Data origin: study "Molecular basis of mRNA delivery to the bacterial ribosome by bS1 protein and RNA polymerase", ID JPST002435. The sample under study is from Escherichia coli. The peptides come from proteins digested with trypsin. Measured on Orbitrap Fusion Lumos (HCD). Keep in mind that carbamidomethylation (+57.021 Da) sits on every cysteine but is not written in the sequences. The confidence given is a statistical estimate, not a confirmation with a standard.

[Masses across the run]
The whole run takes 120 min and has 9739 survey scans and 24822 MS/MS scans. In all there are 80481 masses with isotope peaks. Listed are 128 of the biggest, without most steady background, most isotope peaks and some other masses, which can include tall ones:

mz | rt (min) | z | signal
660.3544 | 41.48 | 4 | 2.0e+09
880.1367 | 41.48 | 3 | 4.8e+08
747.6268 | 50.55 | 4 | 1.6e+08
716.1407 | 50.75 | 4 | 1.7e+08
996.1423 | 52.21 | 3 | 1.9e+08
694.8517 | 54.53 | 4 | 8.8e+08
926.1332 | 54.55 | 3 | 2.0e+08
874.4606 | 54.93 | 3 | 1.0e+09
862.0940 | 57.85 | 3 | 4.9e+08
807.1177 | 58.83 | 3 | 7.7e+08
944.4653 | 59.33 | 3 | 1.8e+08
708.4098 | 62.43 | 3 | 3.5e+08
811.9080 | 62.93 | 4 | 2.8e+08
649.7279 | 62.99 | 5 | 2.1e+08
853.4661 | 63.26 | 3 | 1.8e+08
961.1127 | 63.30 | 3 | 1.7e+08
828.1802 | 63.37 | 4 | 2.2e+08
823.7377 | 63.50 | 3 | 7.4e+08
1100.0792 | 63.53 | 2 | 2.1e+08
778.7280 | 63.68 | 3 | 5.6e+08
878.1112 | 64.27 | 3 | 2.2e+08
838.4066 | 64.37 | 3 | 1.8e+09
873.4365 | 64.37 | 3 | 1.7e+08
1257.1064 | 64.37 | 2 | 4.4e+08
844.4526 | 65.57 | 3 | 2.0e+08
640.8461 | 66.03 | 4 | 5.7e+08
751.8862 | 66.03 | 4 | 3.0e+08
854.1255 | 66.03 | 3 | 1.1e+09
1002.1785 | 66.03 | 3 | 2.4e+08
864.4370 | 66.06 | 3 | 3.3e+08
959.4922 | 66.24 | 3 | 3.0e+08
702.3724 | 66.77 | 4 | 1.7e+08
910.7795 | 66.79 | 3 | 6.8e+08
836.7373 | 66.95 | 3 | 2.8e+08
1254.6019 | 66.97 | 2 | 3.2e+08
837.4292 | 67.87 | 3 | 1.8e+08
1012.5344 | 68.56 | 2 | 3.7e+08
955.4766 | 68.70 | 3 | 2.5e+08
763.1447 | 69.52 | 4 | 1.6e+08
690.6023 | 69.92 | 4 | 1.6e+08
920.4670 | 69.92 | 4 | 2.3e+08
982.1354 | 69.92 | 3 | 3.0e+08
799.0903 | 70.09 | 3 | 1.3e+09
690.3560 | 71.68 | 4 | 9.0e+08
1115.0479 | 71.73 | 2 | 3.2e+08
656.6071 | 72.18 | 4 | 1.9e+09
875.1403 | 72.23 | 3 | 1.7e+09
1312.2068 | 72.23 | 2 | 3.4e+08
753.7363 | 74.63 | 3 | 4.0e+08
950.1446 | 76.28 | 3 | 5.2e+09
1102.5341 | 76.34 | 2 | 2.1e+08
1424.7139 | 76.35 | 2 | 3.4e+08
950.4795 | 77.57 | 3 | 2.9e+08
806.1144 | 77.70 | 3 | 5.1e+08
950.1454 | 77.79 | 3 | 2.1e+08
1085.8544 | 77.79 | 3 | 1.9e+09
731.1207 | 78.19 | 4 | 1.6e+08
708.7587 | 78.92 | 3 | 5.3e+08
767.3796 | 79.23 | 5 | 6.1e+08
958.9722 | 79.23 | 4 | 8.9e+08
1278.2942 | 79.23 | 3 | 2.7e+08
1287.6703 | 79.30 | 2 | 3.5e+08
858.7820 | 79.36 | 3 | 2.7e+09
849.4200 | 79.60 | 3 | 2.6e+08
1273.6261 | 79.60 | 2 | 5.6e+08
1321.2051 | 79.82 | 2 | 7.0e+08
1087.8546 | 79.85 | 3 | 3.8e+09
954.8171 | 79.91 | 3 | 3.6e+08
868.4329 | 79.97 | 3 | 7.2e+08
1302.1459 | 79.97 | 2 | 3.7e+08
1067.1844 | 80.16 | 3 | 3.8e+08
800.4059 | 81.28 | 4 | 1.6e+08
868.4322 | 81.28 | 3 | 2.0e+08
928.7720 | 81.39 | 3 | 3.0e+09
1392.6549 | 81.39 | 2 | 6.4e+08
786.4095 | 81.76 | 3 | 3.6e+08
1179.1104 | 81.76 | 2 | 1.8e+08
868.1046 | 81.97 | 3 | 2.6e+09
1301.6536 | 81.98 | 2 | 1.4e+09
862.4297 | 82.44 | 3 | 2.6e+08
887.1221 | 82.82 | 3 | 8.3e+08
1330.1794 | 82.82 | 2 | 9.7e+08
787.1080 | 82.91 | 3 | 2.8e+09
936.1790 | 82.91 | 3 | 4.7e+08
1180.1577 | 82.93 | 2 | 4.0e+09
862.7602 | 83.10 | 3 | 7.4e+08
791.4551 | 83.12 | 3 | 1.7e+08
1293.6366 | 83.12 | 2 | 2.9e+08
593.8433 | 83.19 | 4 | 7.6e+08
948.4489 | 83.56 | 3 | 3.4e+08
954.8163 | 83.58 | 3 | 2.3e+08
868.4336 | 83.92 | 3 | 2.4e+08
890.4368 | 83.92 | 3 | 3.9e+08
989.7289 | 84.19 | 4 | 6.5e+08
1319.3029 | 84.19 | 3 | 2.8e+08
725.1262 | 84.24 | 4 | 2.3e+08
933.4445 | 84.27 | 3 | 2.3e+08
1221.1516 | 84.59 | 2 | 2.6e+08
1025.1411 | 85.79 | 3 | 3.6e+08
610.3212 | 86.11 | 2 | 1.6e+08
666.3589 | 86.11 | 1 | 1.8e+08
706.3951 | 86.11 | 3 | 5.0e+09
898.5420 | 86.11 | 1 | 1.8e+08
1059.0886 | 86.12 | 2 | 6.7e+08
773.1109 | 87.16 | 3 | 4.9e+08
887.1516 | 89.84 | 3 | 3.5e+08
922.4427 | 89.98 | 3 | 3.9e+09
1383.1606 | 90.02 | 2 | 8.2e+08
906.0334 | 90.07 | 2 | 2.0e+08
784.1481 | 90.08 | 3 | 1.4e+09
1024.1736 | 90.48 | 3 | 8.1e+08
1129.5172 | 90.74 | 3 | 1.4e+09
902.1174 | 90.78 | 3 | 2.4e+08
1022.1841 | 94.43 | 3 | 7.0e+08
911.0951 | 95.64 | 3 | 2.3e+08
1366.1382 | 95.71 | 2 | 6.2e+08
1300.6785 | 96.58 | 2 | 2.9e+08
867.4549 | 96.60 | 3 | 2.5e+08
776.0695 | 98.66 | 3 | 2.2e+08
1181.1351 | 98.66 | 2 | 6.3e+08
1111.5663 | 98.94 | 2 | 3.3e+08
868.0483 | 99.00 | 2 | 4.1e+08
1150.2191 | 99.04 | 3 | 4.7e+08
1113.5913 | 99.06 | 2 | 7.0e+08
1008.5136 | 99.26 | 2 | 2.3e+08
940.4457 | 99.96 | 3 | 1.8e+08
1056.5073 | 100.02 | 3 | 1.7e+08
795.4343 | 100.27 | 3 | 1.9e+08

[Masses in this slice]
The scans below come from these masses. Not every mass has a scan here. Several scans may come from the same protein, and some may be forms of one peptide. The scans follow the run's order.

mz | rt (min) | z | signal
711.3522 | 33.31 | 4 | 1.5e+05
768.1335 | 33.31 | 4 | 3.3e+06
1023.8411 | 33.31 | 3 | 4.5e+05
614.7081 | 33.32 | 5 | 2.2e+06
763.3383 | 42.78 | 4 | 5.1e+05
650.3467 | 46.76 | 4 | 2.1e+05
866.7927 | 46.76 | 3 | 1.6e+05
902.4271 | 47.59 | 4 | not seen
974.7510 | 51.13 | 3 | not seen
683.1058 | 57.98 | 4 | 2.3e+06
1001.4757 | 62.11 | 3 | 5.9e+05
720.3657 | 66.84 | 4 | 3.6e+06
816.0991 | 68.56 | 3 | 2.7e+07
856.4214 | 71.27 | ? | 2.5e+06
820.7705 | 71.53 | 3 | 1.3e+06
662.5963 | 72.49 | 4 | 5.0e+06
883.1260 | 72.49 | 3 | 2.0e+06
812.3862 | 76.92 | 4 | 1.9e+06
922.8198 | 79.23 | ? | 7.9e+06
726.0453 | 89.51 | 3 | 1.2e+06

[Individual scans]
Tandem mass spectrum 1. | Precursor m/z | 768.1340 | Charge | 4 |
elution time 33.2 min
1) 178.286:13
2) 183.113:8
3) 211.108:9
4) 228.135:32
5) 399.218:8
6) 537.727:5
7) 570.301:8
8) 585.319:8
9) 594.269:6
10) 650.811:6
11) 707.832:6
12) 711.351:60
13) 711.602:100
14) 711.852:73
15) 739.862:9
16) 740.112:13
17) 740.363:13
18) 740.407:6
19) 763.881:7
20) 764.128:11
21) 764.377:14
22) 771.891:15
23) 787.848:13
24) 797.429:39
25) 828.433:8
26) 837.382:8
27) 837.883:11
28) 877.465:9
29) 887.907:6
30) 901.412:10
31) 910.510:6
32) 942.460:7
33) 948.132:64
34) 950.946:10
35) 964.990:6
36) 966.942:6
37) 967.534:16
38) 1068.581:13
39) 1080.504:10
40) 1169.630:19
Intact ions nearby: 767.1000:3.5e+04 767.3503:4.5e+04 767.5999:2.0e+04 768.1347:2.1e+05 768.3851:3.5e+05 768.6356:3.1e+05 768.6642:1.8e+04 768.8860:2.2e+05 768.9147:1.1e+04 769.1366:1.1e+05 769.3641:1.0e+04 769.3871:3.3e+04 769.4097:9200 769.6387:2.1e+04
Likeliest peptide: INPEANHEHVCLLGCGVTTGIGAVHNTAK
Reliability: 0.90
From: S-(hydroxymethyl)glutathione dehydrogenase (frmA, Q8X5J4)
Ion assignments:
570.301 → y5
740.407 → y7
797.429 → y8
399.218 → y8++
910.510 → y9
967.534 → y10
1068.581 → y11
1169.630 → y12
585.319 → y12++
771.891 → y16++
828.433 → y17++
964.990 → y19++
948.132 → y27+++
711.351 → y27++++
739.862 → y28++++
228.135 → b2
707.832 → b12++
764.377 → b13++
901.412 → b16++
950.946 → b17++
1080.504 → b20++
211.108 → b2-NH3
763.881 → p-NH3++++
711.602 → y27++++ isotope
711.852 → y27++++ 2nd isotope
740.112 → y28++++ isotope
740.363 → y28++++ 2nd isotope
764.128 → p-NH3++++ isotope

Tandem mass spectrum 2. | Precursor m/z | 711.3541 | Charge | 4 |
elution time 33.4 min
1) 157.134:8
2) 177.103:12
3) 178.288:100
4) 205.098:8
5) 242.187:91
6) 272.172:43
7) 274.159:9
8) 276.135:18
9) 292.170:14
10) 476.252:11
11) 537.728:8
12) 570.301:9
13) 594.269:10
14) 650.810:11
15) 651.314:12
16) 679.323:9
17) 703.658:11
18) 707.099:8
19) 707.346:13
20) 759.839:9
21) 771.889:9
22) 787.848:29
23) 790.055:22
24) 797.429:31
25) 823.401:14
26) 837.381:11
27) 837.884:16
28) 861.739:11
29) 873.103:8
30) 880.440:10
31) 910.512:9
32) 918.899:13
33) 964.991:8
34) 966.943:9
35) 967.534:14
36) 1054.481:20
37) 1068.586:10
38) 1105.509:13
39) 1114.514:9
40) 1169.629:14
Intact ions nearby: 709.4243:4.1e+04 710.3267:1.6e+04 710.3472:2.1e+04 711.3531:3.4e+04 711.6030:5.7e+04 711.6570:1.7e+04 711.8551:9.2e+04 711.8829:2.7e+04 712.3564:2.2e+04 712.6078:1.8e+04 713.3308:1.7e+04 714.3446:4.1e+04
Against scan 1, the neutral mass is about 227.12 Da lighter. The two peak together, so the shorter may have broken off the longer in the ion source. Shared peaks include that scan's y5, y8, y9, y10, y11, y12, y16++ and y19++. Shifted by that mass, divided by the ion's charge: that scan's b12++ to 594.269 (b10++ here), b13++ to 650.810 (b11++ here), b16++ to 787.848 (b14++ here), b17++ to 837.381 (b15++ here), b20++ to 966.943 (b18++ here).
Likeliest peptide: PEANHEHVCLLGCGVTTGIGAVHNTAK
Reliability: 0.90
From: S-(hydroxymethyl)glutathione dehydrogenase (frmA, Q8X5J4)
Ion assignments:
570.301 → y5
797.429 → y8
910.512 → y9
967.534 → y10
1068.586 → y11
1169.629 → y12
771.889 → y16++
964.991 → y19++
537.728 → b9++
594.269 → b10++
650.810 → b11++
679.323 → b12++
787.848 → b14++
837.381 → b15++
966.943 → b18++
707.099 → p-NH3++++
651.314 → b11++ isotope
707.346 → p-NH3++++ isotope
837.884 → b15++ isotope

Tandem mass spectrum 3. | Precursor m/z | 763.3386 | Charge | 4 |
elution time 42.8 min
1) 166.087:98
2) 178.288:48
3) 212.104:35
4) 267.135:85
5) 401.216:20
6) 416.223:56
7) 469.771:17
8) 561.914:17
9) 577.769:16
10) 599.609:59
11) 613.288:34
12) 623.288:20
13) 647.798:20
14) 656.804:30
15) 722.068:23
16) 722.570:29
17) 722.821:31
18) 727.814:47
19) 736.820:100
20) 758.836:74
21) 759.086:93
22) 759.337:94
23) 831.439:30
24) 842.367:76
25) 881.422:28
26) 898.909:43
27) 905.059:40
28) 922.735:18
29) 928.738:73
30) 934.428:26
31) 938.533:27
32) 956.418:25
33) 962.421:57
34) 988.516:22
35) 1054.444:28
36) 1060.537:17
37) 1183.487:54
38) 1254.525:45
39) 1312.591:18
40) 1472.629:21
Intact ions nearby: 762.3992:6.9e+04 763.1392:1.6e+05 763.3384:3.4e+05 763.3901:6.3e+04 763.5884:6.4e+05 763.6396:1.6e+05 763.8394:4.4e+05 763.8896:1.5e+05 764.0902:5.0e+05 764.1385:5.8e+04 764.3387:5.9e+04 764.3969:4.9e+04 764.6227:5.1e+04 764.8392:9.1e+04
Likeliest peptide: KNGLHSVCEEASCPNLAECFNHGTATF
Reliability: 0.90
From: Lipoyl synthase (lipA, P60718)
Ion assignments:
166.087 → y1
267.135 → y2
1054.444 → y9
1183.487 → y10
1254.525 → y11
577.769 → b10++
613.288 → b11++
1312.591 → b12
656.804 → b12++
1472.629 → b13
736.820 → b13++
842.367 → b15++
561.914 → b15+++
898.909 → b16++
599.609 → b16+++
934.428 → b17++
623.288 → b17+++
905.059 → b24+++
928.738 → b25+++
962.421 → b26+++
647.798 → b12-H2O++
727.814 → b13-H2O++
758.836 → p-H2O++++
759.086 → p-NH3++++
212.104 → internal-PN
759.337 → p-NH3++++ isotope

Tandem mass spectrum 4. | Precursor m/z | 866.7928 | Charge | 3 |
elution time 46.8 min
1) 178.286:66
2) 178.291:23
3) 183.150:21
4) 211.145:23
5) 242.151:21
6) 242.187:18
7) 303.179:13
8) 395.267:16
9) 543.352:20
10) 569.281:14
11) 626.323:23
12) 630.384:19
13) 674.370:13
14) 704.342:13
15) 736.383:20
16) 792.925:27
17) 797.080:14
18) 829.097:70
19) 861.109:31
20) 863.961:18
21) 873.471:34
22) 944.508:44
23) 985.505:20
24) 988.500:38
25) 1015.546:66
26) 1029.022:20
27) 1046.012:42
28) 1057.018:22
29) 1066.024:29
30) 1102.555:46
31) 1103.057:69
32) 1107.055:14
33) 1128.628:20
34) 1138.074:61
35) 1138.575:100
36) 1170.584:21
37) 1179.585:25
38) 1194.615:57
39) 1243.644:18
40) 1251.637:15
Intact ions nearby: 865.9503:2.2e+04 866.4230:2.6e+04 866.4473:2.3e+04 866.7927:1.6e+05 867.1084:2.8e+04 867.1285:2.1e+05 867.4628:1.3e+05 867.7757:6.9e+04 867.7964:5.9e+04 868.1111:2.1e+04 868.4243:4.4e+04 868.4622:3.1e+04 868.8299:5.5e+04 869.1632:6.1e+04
Likeliest peptide: LPLALDSRPPSEAPEETLLHEQR
Reliability: 0.90
From: Probable pyruvate-flavodoxin oxidoreductase (ydbK, P52647)
Ion assignments:
303.179 → y2
569.281 → y4
1251.637 → y10
626.323 → y10++
988.500 → y17++
1046.012 → y18++
1102.555 → y19++
1138.074 → y20++
1194.615 → y21++
829.097 → y22+++
211.145 → b2
395.267 → b4
674.370 → b13++
1015.546 → b19++
183.150 → a2
861.109 → p-NH3+++
1103.057 → y19++ isotope
1138.575 → y20++ isotope
Probable co-eluting peptide: GSQQLQLKPGESAFIAANESPVTVK, 3+, precursor 867.13. Ions: y5 543.352, y6 630.384, y8 873.471, y9 944.508, y11 1128.628

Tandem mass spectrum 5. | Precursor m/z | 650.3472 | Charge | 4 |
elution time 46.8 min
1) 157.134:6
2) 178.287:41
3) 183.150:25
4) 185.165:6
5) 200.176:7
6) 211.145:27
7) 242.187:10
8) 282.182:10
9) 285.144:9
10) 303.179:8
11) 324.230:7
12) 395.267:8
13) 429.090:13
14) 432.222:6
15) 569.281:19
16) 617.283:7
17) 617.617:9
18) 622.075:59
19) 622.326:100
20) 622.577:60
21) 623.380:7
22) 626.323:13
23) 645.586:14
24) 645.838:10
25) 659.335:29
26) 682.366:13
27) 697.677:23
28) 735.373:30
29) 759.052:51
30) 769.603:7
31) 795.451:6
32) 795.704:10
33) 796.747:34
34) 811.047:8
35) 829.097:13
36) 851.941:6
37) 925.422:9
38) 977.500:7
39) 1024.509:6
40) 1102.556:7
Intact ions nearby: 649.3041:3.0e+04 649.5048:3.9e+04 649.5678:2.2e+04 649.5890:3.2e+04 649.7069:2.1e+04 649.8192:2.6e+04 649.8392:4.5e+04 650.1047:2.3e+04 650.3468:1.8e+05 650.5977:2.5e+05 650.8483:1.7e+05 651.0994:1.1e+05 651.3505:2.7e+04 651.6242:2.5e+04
Same neutral mass as scan 4, in a different charge state and at about the same time. The peaks in common include scan 4's b2, b4, y2, y4, y10++, y19++ and y22+++.
Likeliest peptide: LPLALDSRPPSEAPEETLLHEQR
Reliability: 0.99
From: Probable pyruvate-flavodoxin oxidoreductase (ydbK, P52647)
Ion assignments:
303.179 → y2
432.222 → y3
569.281 → y4
285.144 → y4++
682.366 → y5
795.451 → y6
626.323 → y10++
659.335 → y17+++
697.677 → y18+++
1102.556 → y19++
735.373 → y19+++
759.052 → y20+++
796.747 → y21+++
829.097 → y22+++
622.075 → y22++++
211.145 → b2
324.230 → b3
395.267 → b4
623.380 → b6
851.941 → b16++
183.150 → a2
645.838 → p-H2O++++
282.182 → internal-PLA
622.326 → y22++++ isotope
622.577 → y22++++ 2nd isotope

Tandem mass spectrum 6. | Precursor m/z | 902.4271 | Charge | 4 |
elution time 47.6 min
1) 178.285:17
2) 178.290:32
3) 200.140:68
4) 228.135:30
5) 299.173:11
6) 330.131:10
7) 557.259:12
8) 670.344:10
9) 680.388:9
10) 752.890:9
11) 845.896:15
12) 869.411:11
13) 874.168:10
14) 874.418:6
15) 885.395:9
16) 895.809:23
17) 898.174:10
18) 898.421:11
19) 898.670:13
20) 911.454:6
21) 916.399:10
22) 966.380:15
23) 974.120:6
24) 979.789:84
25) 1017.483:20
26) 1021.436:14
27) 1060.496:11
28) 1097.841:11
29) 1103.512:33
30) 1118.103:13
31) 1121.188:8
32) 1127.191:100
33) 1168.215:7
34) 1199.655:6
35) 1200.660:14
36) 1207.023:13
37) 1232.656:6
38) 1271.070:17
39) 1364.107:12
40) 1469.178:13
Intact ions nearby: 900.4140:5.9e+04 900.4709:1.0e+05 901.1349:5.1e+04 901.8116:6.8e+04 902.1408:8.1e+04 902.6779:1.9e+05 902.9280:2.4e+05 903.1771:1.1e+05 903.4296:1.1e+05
Likeliest peptide: NIAEEIPIWKEELCTQCNHCVAACPHSAIR
Reliability: 0.90
From: Probable pyruvate-flavodoxin oxidoreductase (ydbK, P52647)
Ion assignments:
680.388 → y6
911.454 → y8
1021.436 → y17++
1207.023 → y20++
1271.070 → y21++
1364.107 → y22++
1469.178 → y24++
979.789 → y24+++
1017.483 → y25+++
1060.496 → y26+++
1103.512 → y27+++
1127.191 → y28+++
228.135 → b2
299.173 → b3
557.259 → b5
670.344 → b6
200.140 → a2
898.174 → p-NH3++++
330.131 → internal-AEE
898.421 → p-NH3++++ isotope
898.670 → p-NH3++++ 2nd isotope

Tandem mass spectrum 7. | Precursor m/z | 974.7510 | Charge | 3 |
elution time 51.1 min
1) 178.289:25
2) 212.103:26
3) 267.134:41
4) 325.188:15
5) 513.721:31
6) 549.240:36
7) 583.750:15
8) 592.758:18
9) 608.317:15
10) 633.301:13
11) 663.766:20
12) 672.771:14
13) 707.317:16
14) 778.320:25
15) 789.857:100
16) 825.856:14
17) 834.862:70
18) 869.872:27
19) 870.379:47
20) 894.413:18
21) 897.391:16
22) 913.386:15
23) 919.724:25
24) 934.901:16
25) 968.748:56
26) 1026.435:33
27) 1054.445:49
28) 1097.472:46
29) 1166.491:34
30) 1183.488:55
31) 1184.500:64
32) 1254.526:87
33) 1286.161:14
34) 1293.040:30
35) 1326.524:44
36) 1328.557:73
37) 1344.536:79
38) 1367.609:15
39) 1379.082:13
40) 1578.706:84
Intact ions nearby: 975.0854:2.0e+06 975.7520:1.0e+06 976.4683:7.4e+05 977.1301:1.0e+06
Against scan 3, this peptide measures about 128.09 Da lighter. Recurring here: scan 3's y2, y9, y10 and y11. Moved by the same mass, divided by the ion's charge: that scan's b10++ to 513.721 (b9++ here), b11++ to 549.240 (b10++ here), b12 to 1184.500 (b11 here), b12++ to 592.758 (b11++ here), b13 to 1344.536 (b12 here).
Likeliest peptide: NGLHSVCEEASCPNLAECFNHGTATF
Reliability: 0.99
From: Lipoyl synthase (lipA, P60718)
Ion assignments:
267.134 → y2
633.301 → y6
894.413 → y8
1054.445 → y9
1183.488 → y10
1254.526 → y11
1367.609 → y12
1578.706 → y14
789.857 → y14++
869.872 → y15++
913.386 → y16++
608.317 → b6
897.391 → b8
1026.435 → b9
513.721 → b9++
1097.472 → b10
549.240 → b10++
1184.500 → b11
592.758 → b11++
1344.536 → b12
672.771 → b12++
778.320 → b14++
834.862 → b15++
870.379 → b16++
934.901 → b17++
1293.040 → b23++
1328.557 → b24++
1379.082 → b25++
1166.491 → b11-H2O
583.750 → b11-H2O++
1326.524 → b12-H2O
663.766 → b12-H2O++
825.856 → b15-H2O++
968.748 → p-H2O+++
212.103 → internal-PN
325.188 → internal-PNL

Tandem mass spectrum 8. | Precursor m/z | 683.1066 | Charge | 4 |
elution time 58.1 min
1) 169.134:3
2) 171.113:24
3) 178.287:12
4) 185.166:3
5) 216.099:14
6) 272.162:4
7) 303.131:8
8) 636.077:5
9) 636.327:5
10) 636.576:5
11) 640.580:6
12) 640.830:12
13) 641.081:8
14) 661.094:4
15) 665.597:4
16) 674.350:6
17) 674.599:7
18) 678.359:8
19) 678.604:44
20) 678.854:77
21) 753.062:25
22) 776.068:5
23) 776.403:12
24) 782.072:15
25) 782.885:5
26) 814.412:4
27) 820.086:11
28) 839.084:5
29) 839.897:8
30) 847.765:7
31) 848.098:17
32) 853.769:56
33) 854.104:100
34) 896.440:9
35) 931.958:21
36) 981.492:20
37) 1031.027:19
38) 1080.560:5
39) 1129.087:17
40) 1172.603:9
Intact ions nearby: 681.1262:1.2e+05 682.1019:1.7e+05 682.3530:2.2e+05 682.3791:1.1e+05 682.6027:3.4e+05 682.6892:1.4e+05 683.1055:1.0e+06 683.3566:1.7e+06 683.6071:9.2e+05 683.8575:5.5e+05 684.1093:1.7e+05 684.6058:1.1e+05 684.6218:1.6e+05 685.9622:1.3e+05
Likeliest peptide: AVTNSPVVVALDYHNRDDALAFVDK
Reliability: 0.90
From: Orotidine 5'-phosphate decarboxylase (pyrF, P08244)
Ion assignments:
839.897 → y14++
896.440 → y15++
931.958 → y16++
981.492 → y17++
1031.027 → y18++
1080.560 → y19++
1129.087 → y20++
753.062 → y20+++
1172.603 → y21++
782.072 → y21+++
820.086 → y22+++
853.769 → y23+++
640.580 → y23++++
171.113 → b2
272.162 → b3
678.604 → p-H2O++++
678.854 → p-NH3++++
216.099 → internal-TN
303.131 → internal-TNS
640.830 → y23++++ isotope
641.081 → y23++++ 2nd isotope
854.104 → y23+++ isotope

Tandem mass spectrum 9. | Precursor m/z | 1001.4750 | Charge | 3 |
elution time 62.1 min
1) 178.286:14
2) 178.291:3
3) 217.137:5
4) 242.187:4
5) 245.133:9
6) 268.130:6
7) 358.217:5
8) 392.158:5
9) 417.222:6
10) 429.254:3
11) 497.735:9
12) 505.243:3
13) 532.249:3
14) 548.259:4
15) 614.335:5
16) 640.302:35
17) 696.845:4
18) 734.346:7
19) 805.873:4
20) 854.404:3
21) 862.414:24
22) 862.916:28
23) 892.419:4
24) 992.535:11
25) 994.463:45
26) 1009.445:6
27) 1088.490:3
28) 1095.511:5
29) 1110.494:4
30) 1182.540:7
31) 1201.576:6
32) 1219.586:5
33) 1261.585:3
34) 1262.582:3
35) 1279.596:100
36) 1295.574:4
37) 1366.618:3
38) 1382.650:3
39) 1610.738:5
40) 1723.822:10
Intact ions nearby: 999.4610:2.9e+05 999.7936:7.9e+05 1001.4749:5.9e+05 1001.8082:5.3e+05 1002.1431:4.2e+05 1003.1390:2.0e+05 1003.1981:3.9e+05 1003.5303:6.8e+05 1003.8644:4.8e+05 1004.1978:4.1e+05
Likeliest peptide: MLIANATGCSSIYGGNLPSTPYTTDANGR
Reliability: 0.99
From: Probable pyruvate-flavodoxin oxidoreductase (ydbK, P52647)
Ion assignments:
417.222 → y4
532.249 → y5
734.346 → y7
994.463 → y9
497.735 → y9++
1095.511 → y10
548.259 → y10++
1182.540 → y11
1279.596 → y12
640.302 → y12++
696.845 → y13++
892.419 → y17++
245.133 → b2
358.217 → b3
429.254 → b4
614.335 → b6
1219.586 → b12
1382.650 → b13
1610.738 → b16
1723.822 → b17
1261.585 → y12-H2O
1088.490 → b11-H2O
1201.576 → b12-H2O
217.137 → a2
392.158 → internal-YGGN
1262.582 → y12-H2O isotope

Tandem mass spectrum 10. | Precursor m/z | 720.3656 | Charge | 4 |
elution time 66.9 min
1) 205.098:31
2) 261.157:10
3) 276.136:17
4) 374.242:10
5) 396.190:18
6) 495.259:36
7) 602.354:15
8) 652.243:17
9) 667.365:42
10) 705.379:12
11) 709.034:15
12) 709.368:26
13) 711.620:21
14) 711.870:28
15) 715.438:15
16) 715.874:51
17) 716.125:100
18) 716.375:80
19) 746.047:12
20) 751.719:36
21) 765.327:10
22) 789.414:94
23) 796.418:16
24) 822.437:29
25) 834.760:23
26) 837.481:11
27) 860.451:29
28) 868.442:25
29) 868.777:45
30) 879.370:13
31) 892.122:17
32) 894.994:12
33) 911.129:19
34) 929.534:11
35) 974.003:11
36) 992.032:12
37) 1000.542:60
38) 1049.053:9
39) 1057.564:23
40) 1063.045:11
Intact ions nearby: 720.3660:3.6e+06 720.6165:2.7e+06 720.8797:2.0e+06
Likeliest peptide: FGATDCINPNDYDKPIKDVLLDINK
Reliability: 0.99
From: S-(hydroxymethyl)glutathione dehydrogenase (frmA, Q8X5J4)
Ion assignments:
261.157 → y2
374.242 → y3
602.354 → y5
715.438 → y6
929.534 → y8
837.481 → y14++
894.994 → y15++
1000.542 → y17++
667.365 → y17+++
1057.564 → y18++
705.379 → y18+++
796.418 → y20+++
834.760 → y21+++
868.442 → y22+++
892.122 → y23+++
911.129 → y24+++
205.098 → b2
276.136 → b3
652.243 → b6
765.327 → b7
879.370 → b8
992.032 → y17-NH3++
1049.053 → y18-NH3++
868.777 → y22+++ isotope

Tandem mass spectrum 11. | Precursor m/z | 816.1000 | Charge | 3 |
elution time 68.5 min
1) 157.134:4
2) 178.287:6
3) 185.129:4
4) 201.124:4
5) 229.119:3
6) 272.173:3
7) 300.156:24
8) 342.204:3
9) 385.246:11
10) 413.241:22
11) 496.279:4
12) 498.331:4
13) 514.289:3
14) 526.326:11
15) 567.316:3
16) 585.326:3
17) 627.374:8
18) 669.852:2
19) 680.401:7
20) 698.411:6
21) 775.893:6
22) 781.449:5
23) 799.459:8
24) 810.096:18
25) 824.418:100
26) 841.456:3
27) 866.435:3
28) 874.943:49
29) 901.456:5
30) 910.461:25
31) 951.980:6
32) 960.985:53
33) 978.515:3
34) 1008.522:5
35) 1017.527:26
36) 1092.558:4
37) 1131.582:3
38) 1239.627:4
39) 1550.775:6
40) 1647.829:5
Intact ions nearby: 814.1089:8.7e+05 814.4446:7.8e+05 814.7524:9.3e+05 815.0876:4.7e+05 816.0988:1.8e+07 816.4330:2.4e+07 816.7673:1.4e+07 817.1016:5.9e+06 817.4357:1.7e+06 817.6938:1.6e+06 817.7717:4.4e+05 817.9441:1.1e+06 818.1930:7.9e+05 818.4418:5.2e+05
Likeliest peptide: ALDILTATPPDVFNHNLENVPR
Reliability: 0.99
From: Lipoyl synthase (lipA, P60718)
Ion assignments:
272.173 → y2
841.456 → y7
978.515 → y8
1092.558 → y9
1239.627 → y10
669.852 → y11++
1550.775 → y13
775.893 → y13++
1647.829 → y14
824.418 → y14++
874.943 → y15++
910.461 → y16++
960.985 → y17++
1017.527 → y18++
1131.582 → y20++
185.129 → b2
300.156 → b3
413.241 → b4
526.326 → b5
627.374 → b6
698.411 → b7
799.459 → b8
866.435 → y15-NH3++
901.456 → y16-H2O++
951.980 → y17-H2O++
1008.522 → y18-H2O++
680.401 → b7-H2O
781.449 → b8-H2O
157.134 → a2
385.246 → a4
498.331 → a5
810.096 → p-H2O+++
201.124 → internal-LD-CO
229.119 → internal-LD
342.204 → internal-LDI

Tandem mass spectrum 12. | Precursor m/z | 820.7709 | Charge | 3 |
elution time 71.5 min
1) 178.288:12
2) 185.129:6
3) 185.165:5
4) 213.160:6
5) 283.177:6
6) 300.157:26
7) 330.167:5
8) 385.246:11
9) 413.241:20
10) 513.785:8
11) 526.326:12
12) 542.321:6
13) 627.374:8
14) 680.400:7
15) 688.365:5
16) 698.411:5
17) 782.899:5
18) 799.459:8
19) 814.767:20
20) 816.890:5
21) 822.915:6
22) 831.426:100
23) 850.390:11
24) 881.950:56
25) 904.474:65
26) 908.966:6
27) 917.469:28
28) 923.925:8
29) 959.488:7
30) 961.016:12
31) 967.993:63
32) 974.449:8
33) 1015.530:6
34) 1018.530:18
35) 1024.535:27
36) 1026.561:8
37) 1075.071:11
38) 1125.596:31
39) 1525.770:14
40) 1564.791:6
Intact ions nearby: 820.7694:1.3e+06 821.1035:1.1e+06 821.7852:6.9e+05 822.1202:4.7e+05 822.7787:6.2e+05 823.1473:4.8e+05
Likeliest peptide: ALDILTATPPDVFNHNLE[Methyl]NVPR
Reliability: 0.20
Other candidates: ALDILTATPPD[Methyl]VFNHNLENVPR - 0.10
The doubt is over which residue is modified.
From: Lipoyl synthase (lipA, P60718), if the peptide is right
Ion assignments under the best match:
1564.791 → y13
782.899 → y13++
831.426 → y14++
881.950 → y15++
917.469 → y16++
967.993 → y17++
1024.535 → y18++
185.129 → b2
300.157 → b3
413.241 → b4
526.326 → b5
627.374 → b6
698.411 → b7
799.459 → b8
822.915 → y14-NH3++
959.488 → y17-NH3++
1015.530 → y18-H2O++
680.400 → b7-H2O
385.246 → a4
814.767 → p-H2O+++

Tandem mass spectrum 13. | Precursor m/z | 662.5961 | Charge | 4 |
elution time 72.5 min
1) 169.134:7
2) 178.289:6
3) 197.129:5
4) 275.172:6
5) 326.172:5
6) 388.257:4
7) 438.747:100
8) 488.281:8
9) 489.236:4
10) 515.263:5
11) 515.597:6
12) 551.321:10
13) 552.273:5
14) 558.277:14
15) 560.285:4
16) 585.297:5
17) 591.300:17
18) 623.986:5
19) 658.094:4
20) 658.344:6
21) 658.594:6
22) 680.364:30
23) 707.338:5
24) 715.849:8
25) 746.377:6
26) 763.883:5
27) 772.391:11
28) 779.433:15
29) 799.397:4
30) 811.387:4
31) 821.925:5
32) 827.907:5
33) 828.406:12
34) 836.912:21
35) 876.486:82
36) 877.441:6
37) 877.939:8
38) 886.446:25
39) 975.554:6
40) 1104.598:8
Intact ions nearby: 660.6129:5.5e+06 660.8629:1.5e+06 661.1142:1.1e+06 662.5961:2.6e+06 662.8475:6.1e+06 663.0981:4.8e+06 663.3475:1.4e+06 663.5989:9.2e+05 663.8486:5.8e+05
Likeliest peptide: SGLMVGLGETNEEIIEVM[Oxidation]R[Methyl]DLRR
Reliability: 0.15
Other candidates: SGLMVGLGETNEEIIEVM[Oxidation]RDLR[Methyl]R - 0.15; SGLMVGLGETNEEIIEVM[Oxidation]RD[Methyl]LRR - 0.10
The doubt is over which residue is modified.
From: Lipoyl synthase (lipA, P60718), if the peptide is right
Ion assignments under the best match:
876.486 → y6
438.747 → y6++
975.554 → y7
488.281 → y7++
1104.598 → y8
658.094 → p-H2O++++
658.344 → p-NH3++++
489.236 → internal-IEVM[Oxidation]
658.594 → p-NH3++++ isotope

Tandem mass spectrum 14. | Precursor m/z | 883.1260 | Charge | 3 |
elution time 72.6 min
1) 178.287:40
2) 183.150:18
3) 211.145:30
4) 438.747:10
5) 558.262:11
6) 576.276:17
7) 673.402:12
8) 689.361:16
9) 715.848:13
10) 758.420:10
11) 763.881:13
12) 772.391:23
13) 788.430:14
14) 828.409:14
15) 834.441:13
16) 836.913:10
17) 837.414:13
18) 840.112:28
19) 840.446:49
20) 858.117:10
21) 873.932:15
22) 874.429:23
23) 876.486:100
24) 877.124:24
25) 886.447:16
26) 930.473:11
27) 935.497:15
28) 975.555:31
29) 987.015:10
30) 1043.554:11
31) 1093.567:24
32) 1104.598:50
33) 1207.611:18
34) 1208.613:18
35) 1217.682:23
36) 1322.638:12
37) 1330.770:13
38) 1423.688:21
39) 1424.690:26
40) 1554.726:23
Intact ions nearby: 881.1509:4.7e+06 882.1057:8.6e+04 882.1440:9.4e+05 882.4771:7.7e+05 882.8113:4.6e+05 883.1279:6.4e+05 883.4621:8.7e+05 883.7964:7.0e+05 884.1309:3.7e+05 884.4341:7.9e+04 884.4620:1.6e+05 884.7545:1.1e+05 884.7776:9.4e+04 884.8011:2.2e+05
Likeliest peptide: SGLMVGLGETNEEIIEVM[Oxidation]R[Methyl]DLRR
Reliability: 0.15
Other candidates: SGLMVGLGETNEEIIEVM[Oxidation]RDLR[Methyl]R - 0.15; SGLMVGLGETNEEIIEVM[Oxidation]RD[Methyl]LRR - 0.10
The doubt is over which residue is modified.
From: Lipoyl synthase (lipA, P60718), if the peptide is right
Ion assignments under the best match:
876.486 → y6
438.747 → y6++
975.555 → y7
1104.598 → y8
1217.682 → y9
1330.770 → y10
877.124 → p-H2O+++

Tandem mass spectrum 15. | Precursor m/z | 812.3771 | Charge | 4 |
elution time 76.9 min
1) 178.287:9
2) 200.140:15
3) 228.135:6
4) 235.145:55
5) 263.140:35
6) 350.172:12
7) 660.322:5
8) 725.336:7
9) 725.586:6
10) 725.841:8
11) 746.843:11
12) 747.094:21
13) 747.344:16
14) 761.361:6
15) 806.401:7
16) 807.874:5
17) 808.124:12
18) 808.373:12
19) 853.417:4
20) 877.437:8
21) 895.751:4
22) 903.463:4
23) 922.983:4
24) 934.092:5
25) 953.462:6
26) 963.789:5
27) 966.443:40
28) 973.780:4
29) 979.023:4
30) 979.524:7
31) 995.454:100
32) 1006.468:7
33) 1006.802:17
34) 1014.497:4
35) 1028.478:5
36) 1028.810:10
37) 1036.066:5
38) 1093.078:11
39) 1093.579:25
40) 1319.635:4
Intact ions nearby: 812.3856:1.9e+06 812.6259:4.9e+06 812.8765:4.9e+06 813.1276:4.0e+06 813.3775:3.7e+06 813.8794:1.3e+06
Likeliest peptide: YVSPDEFDEMKAEALAMGFTHAACGPFVR
Reliability: 0.90
From: Lipoyl synthase (lipA, P60718)
Ion assignments:
806.401 → y7
877.437 → y8
1014.497 → y9
1319.635 → y12
660.322 → y12++
725.841 → y13++
761.361 → y14++
853.417 → y16++
953.462 → y18++
895.751 → y24+++
934.092 → y25+++
966.443 → y26+++
995.454 → y27+++
746.843 → y27++++
1028.478 → y28+++
263.140 → b2
350.172 → b3
235.145 → a2
807.874 → p-H2O++++
808.124 → p-NH3++++
200.140 → internal-KA
747.094 → y27++++ isotope
747.344 → y27++++ 2nd isotope
808.373 → p-NH3++++ isotope
1028.810 → y28+++ isotope

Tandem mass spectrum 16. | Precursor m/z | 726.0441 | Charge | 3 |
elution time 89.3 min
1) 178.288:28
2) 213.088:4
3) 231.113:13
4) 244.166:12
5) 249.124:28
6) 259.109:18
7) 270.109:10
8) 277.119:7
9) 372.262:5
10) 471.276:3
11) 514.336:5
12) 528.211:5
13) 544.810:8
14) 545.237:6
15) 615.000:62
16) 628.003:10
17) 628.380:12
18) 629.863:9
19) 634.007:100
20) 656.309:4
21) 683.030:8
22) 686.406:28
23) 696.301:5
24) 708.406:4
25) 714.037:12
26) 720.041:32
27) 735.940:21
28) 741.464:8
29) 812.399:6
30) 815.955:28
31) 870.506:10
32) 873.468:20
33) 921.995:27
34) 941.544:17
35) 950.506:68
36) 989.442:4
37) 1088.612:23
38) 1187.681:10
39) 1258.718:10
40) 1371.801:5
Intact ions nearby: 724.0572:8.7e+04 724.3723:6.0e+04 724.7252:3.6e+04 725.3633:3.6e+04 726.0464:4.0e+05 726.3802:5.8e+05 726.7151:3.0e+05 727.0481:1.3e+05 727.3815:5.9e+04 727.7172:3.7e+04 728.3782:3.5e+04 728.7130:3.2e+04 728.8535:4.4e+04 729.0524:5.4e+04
Likeliest peptide: EFGPDCVLAVFAELNAAKPK
Reliability: 0.99
From: Probable pyruvate-flavodoxin oxidoreductase (ydbK, P52647)
Ion assignments:
244.166 → y2
372.262 → y3
514.336 → y5
628.380 → y6
741.464 → y7
870.506 → y8
941.544 → y9
471.276 → y9++
1088.612 → y10
544.810 → y10++
1187.681 → y11
1258.718 → y12
629.863 → y12++
1371.801 → y13
686.406 → y13++
735.940 → y14++
815.955 → y15++
873.468 → y16++
921.995 → y17++
615.000 → y17+++
950.506 → y18++
634.007 → y18+++
683.030 → y19+++
277.119 → b2
989.442 → b9
259.109 → b2-H2O
528.211 → b5-H2O
249.124 → a2
720.041 → p-H2O+++
213.088 → internal-PD
270.109 → internal-GPD
656.309 → internal-PDCVLA

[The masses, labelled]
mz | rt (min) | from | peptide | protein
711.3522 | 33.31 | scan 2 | PEANHEHVCLLGCGVTTGIGAVHNTAK | frmA
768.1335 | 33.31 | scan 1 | INPEANHEHVCLLGCGVTTGIGAVHNTAK | frmA
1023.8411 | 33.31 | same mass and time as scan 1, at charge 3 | INPEANHEHVCLLGCGVTTGIGAVHNTAK | frmA
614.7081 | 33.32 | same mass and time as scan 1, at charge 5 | INPEANHEHVCLLGCGVTTGIGAVHNTAK | frmA
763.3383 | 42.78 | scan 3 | KNGLHSVCEEASCPNLAECFNHGTATF | lipA
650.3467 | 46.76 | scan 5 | LPLALDSRPPSEAPEETLLHEQR | ydbK
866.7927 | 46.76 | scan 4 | LPLALDSRPPSEAPEETLLHEQR | ydbK
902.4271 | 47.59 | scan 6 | NIAEEIPIWKEELCTQCNHCVAACPHSAIR | ydbK
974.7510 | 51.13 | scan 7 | NGLHSVCEEASCPNLAECFNHGTATF | lipA
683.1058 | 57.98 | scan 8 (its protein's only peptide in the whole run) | AVTNSPVVVALDYHNRDDALAFVDK | pyrF (rests on one peptide)
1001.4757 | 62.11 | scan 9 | MLIANATGCSSIYGGNLPSTPYTTDANGR | ydbK
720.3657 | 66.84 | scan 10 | FGATDCINPNDYDKPIKDVLLDINK | frmA
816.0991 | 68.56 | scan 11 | ALDILTATPPDVFNHNLENVPR | lipA
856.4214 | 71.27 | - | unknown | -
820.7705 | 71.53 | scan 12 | ALDILTATPPDVFNHNLE[Methyl]NVPR (only a guess) | lipA, if the peptide is right
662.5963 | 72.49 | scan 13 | SGLMVGLGETNEEIIEVM[Oxidation]R[Methyl]DLRR (only a guess) | lipA, if the peptide is right
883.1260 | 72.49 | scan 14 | SGLMVGLGETNEEIIEVM[Oxidation]R[Methyl]DLRR (only a guess) | lipA, if the peptide is right
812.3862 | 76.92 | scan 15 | YVSPDEFDEMKAEALAMGFTHAACGPFVR | lipA
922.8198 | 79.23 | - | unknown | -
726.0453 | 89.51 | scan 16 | EFGPDCVLAVFAELNAAKPK | ydbK

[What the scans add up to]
- Scans 1, 2 and 10: 3 peptides of S-(hydroxymethyl)glutathione dehydrogenase (frmA, Q8X5J4). These scans cover residues 155-183 and 230-254 of its 369 residues.
- Scans 3, 7, 11 and 15: 4 peptides of Lipoyl synthase (lipA, P60718). These scans cover residues 61-87, 179-200 and 278-306 of its 321 residues. Scans 12, 13 and 14 may belong here too.
- Scans 4, 5, 6, 9 and 16: 4 peptides of Probable pyruvate-flavodoxin oxidoreductase (ydbK, P52647). These scans cover residues 370-389, 676-705, 839-867 and 1109-1131 of its 1174 residues.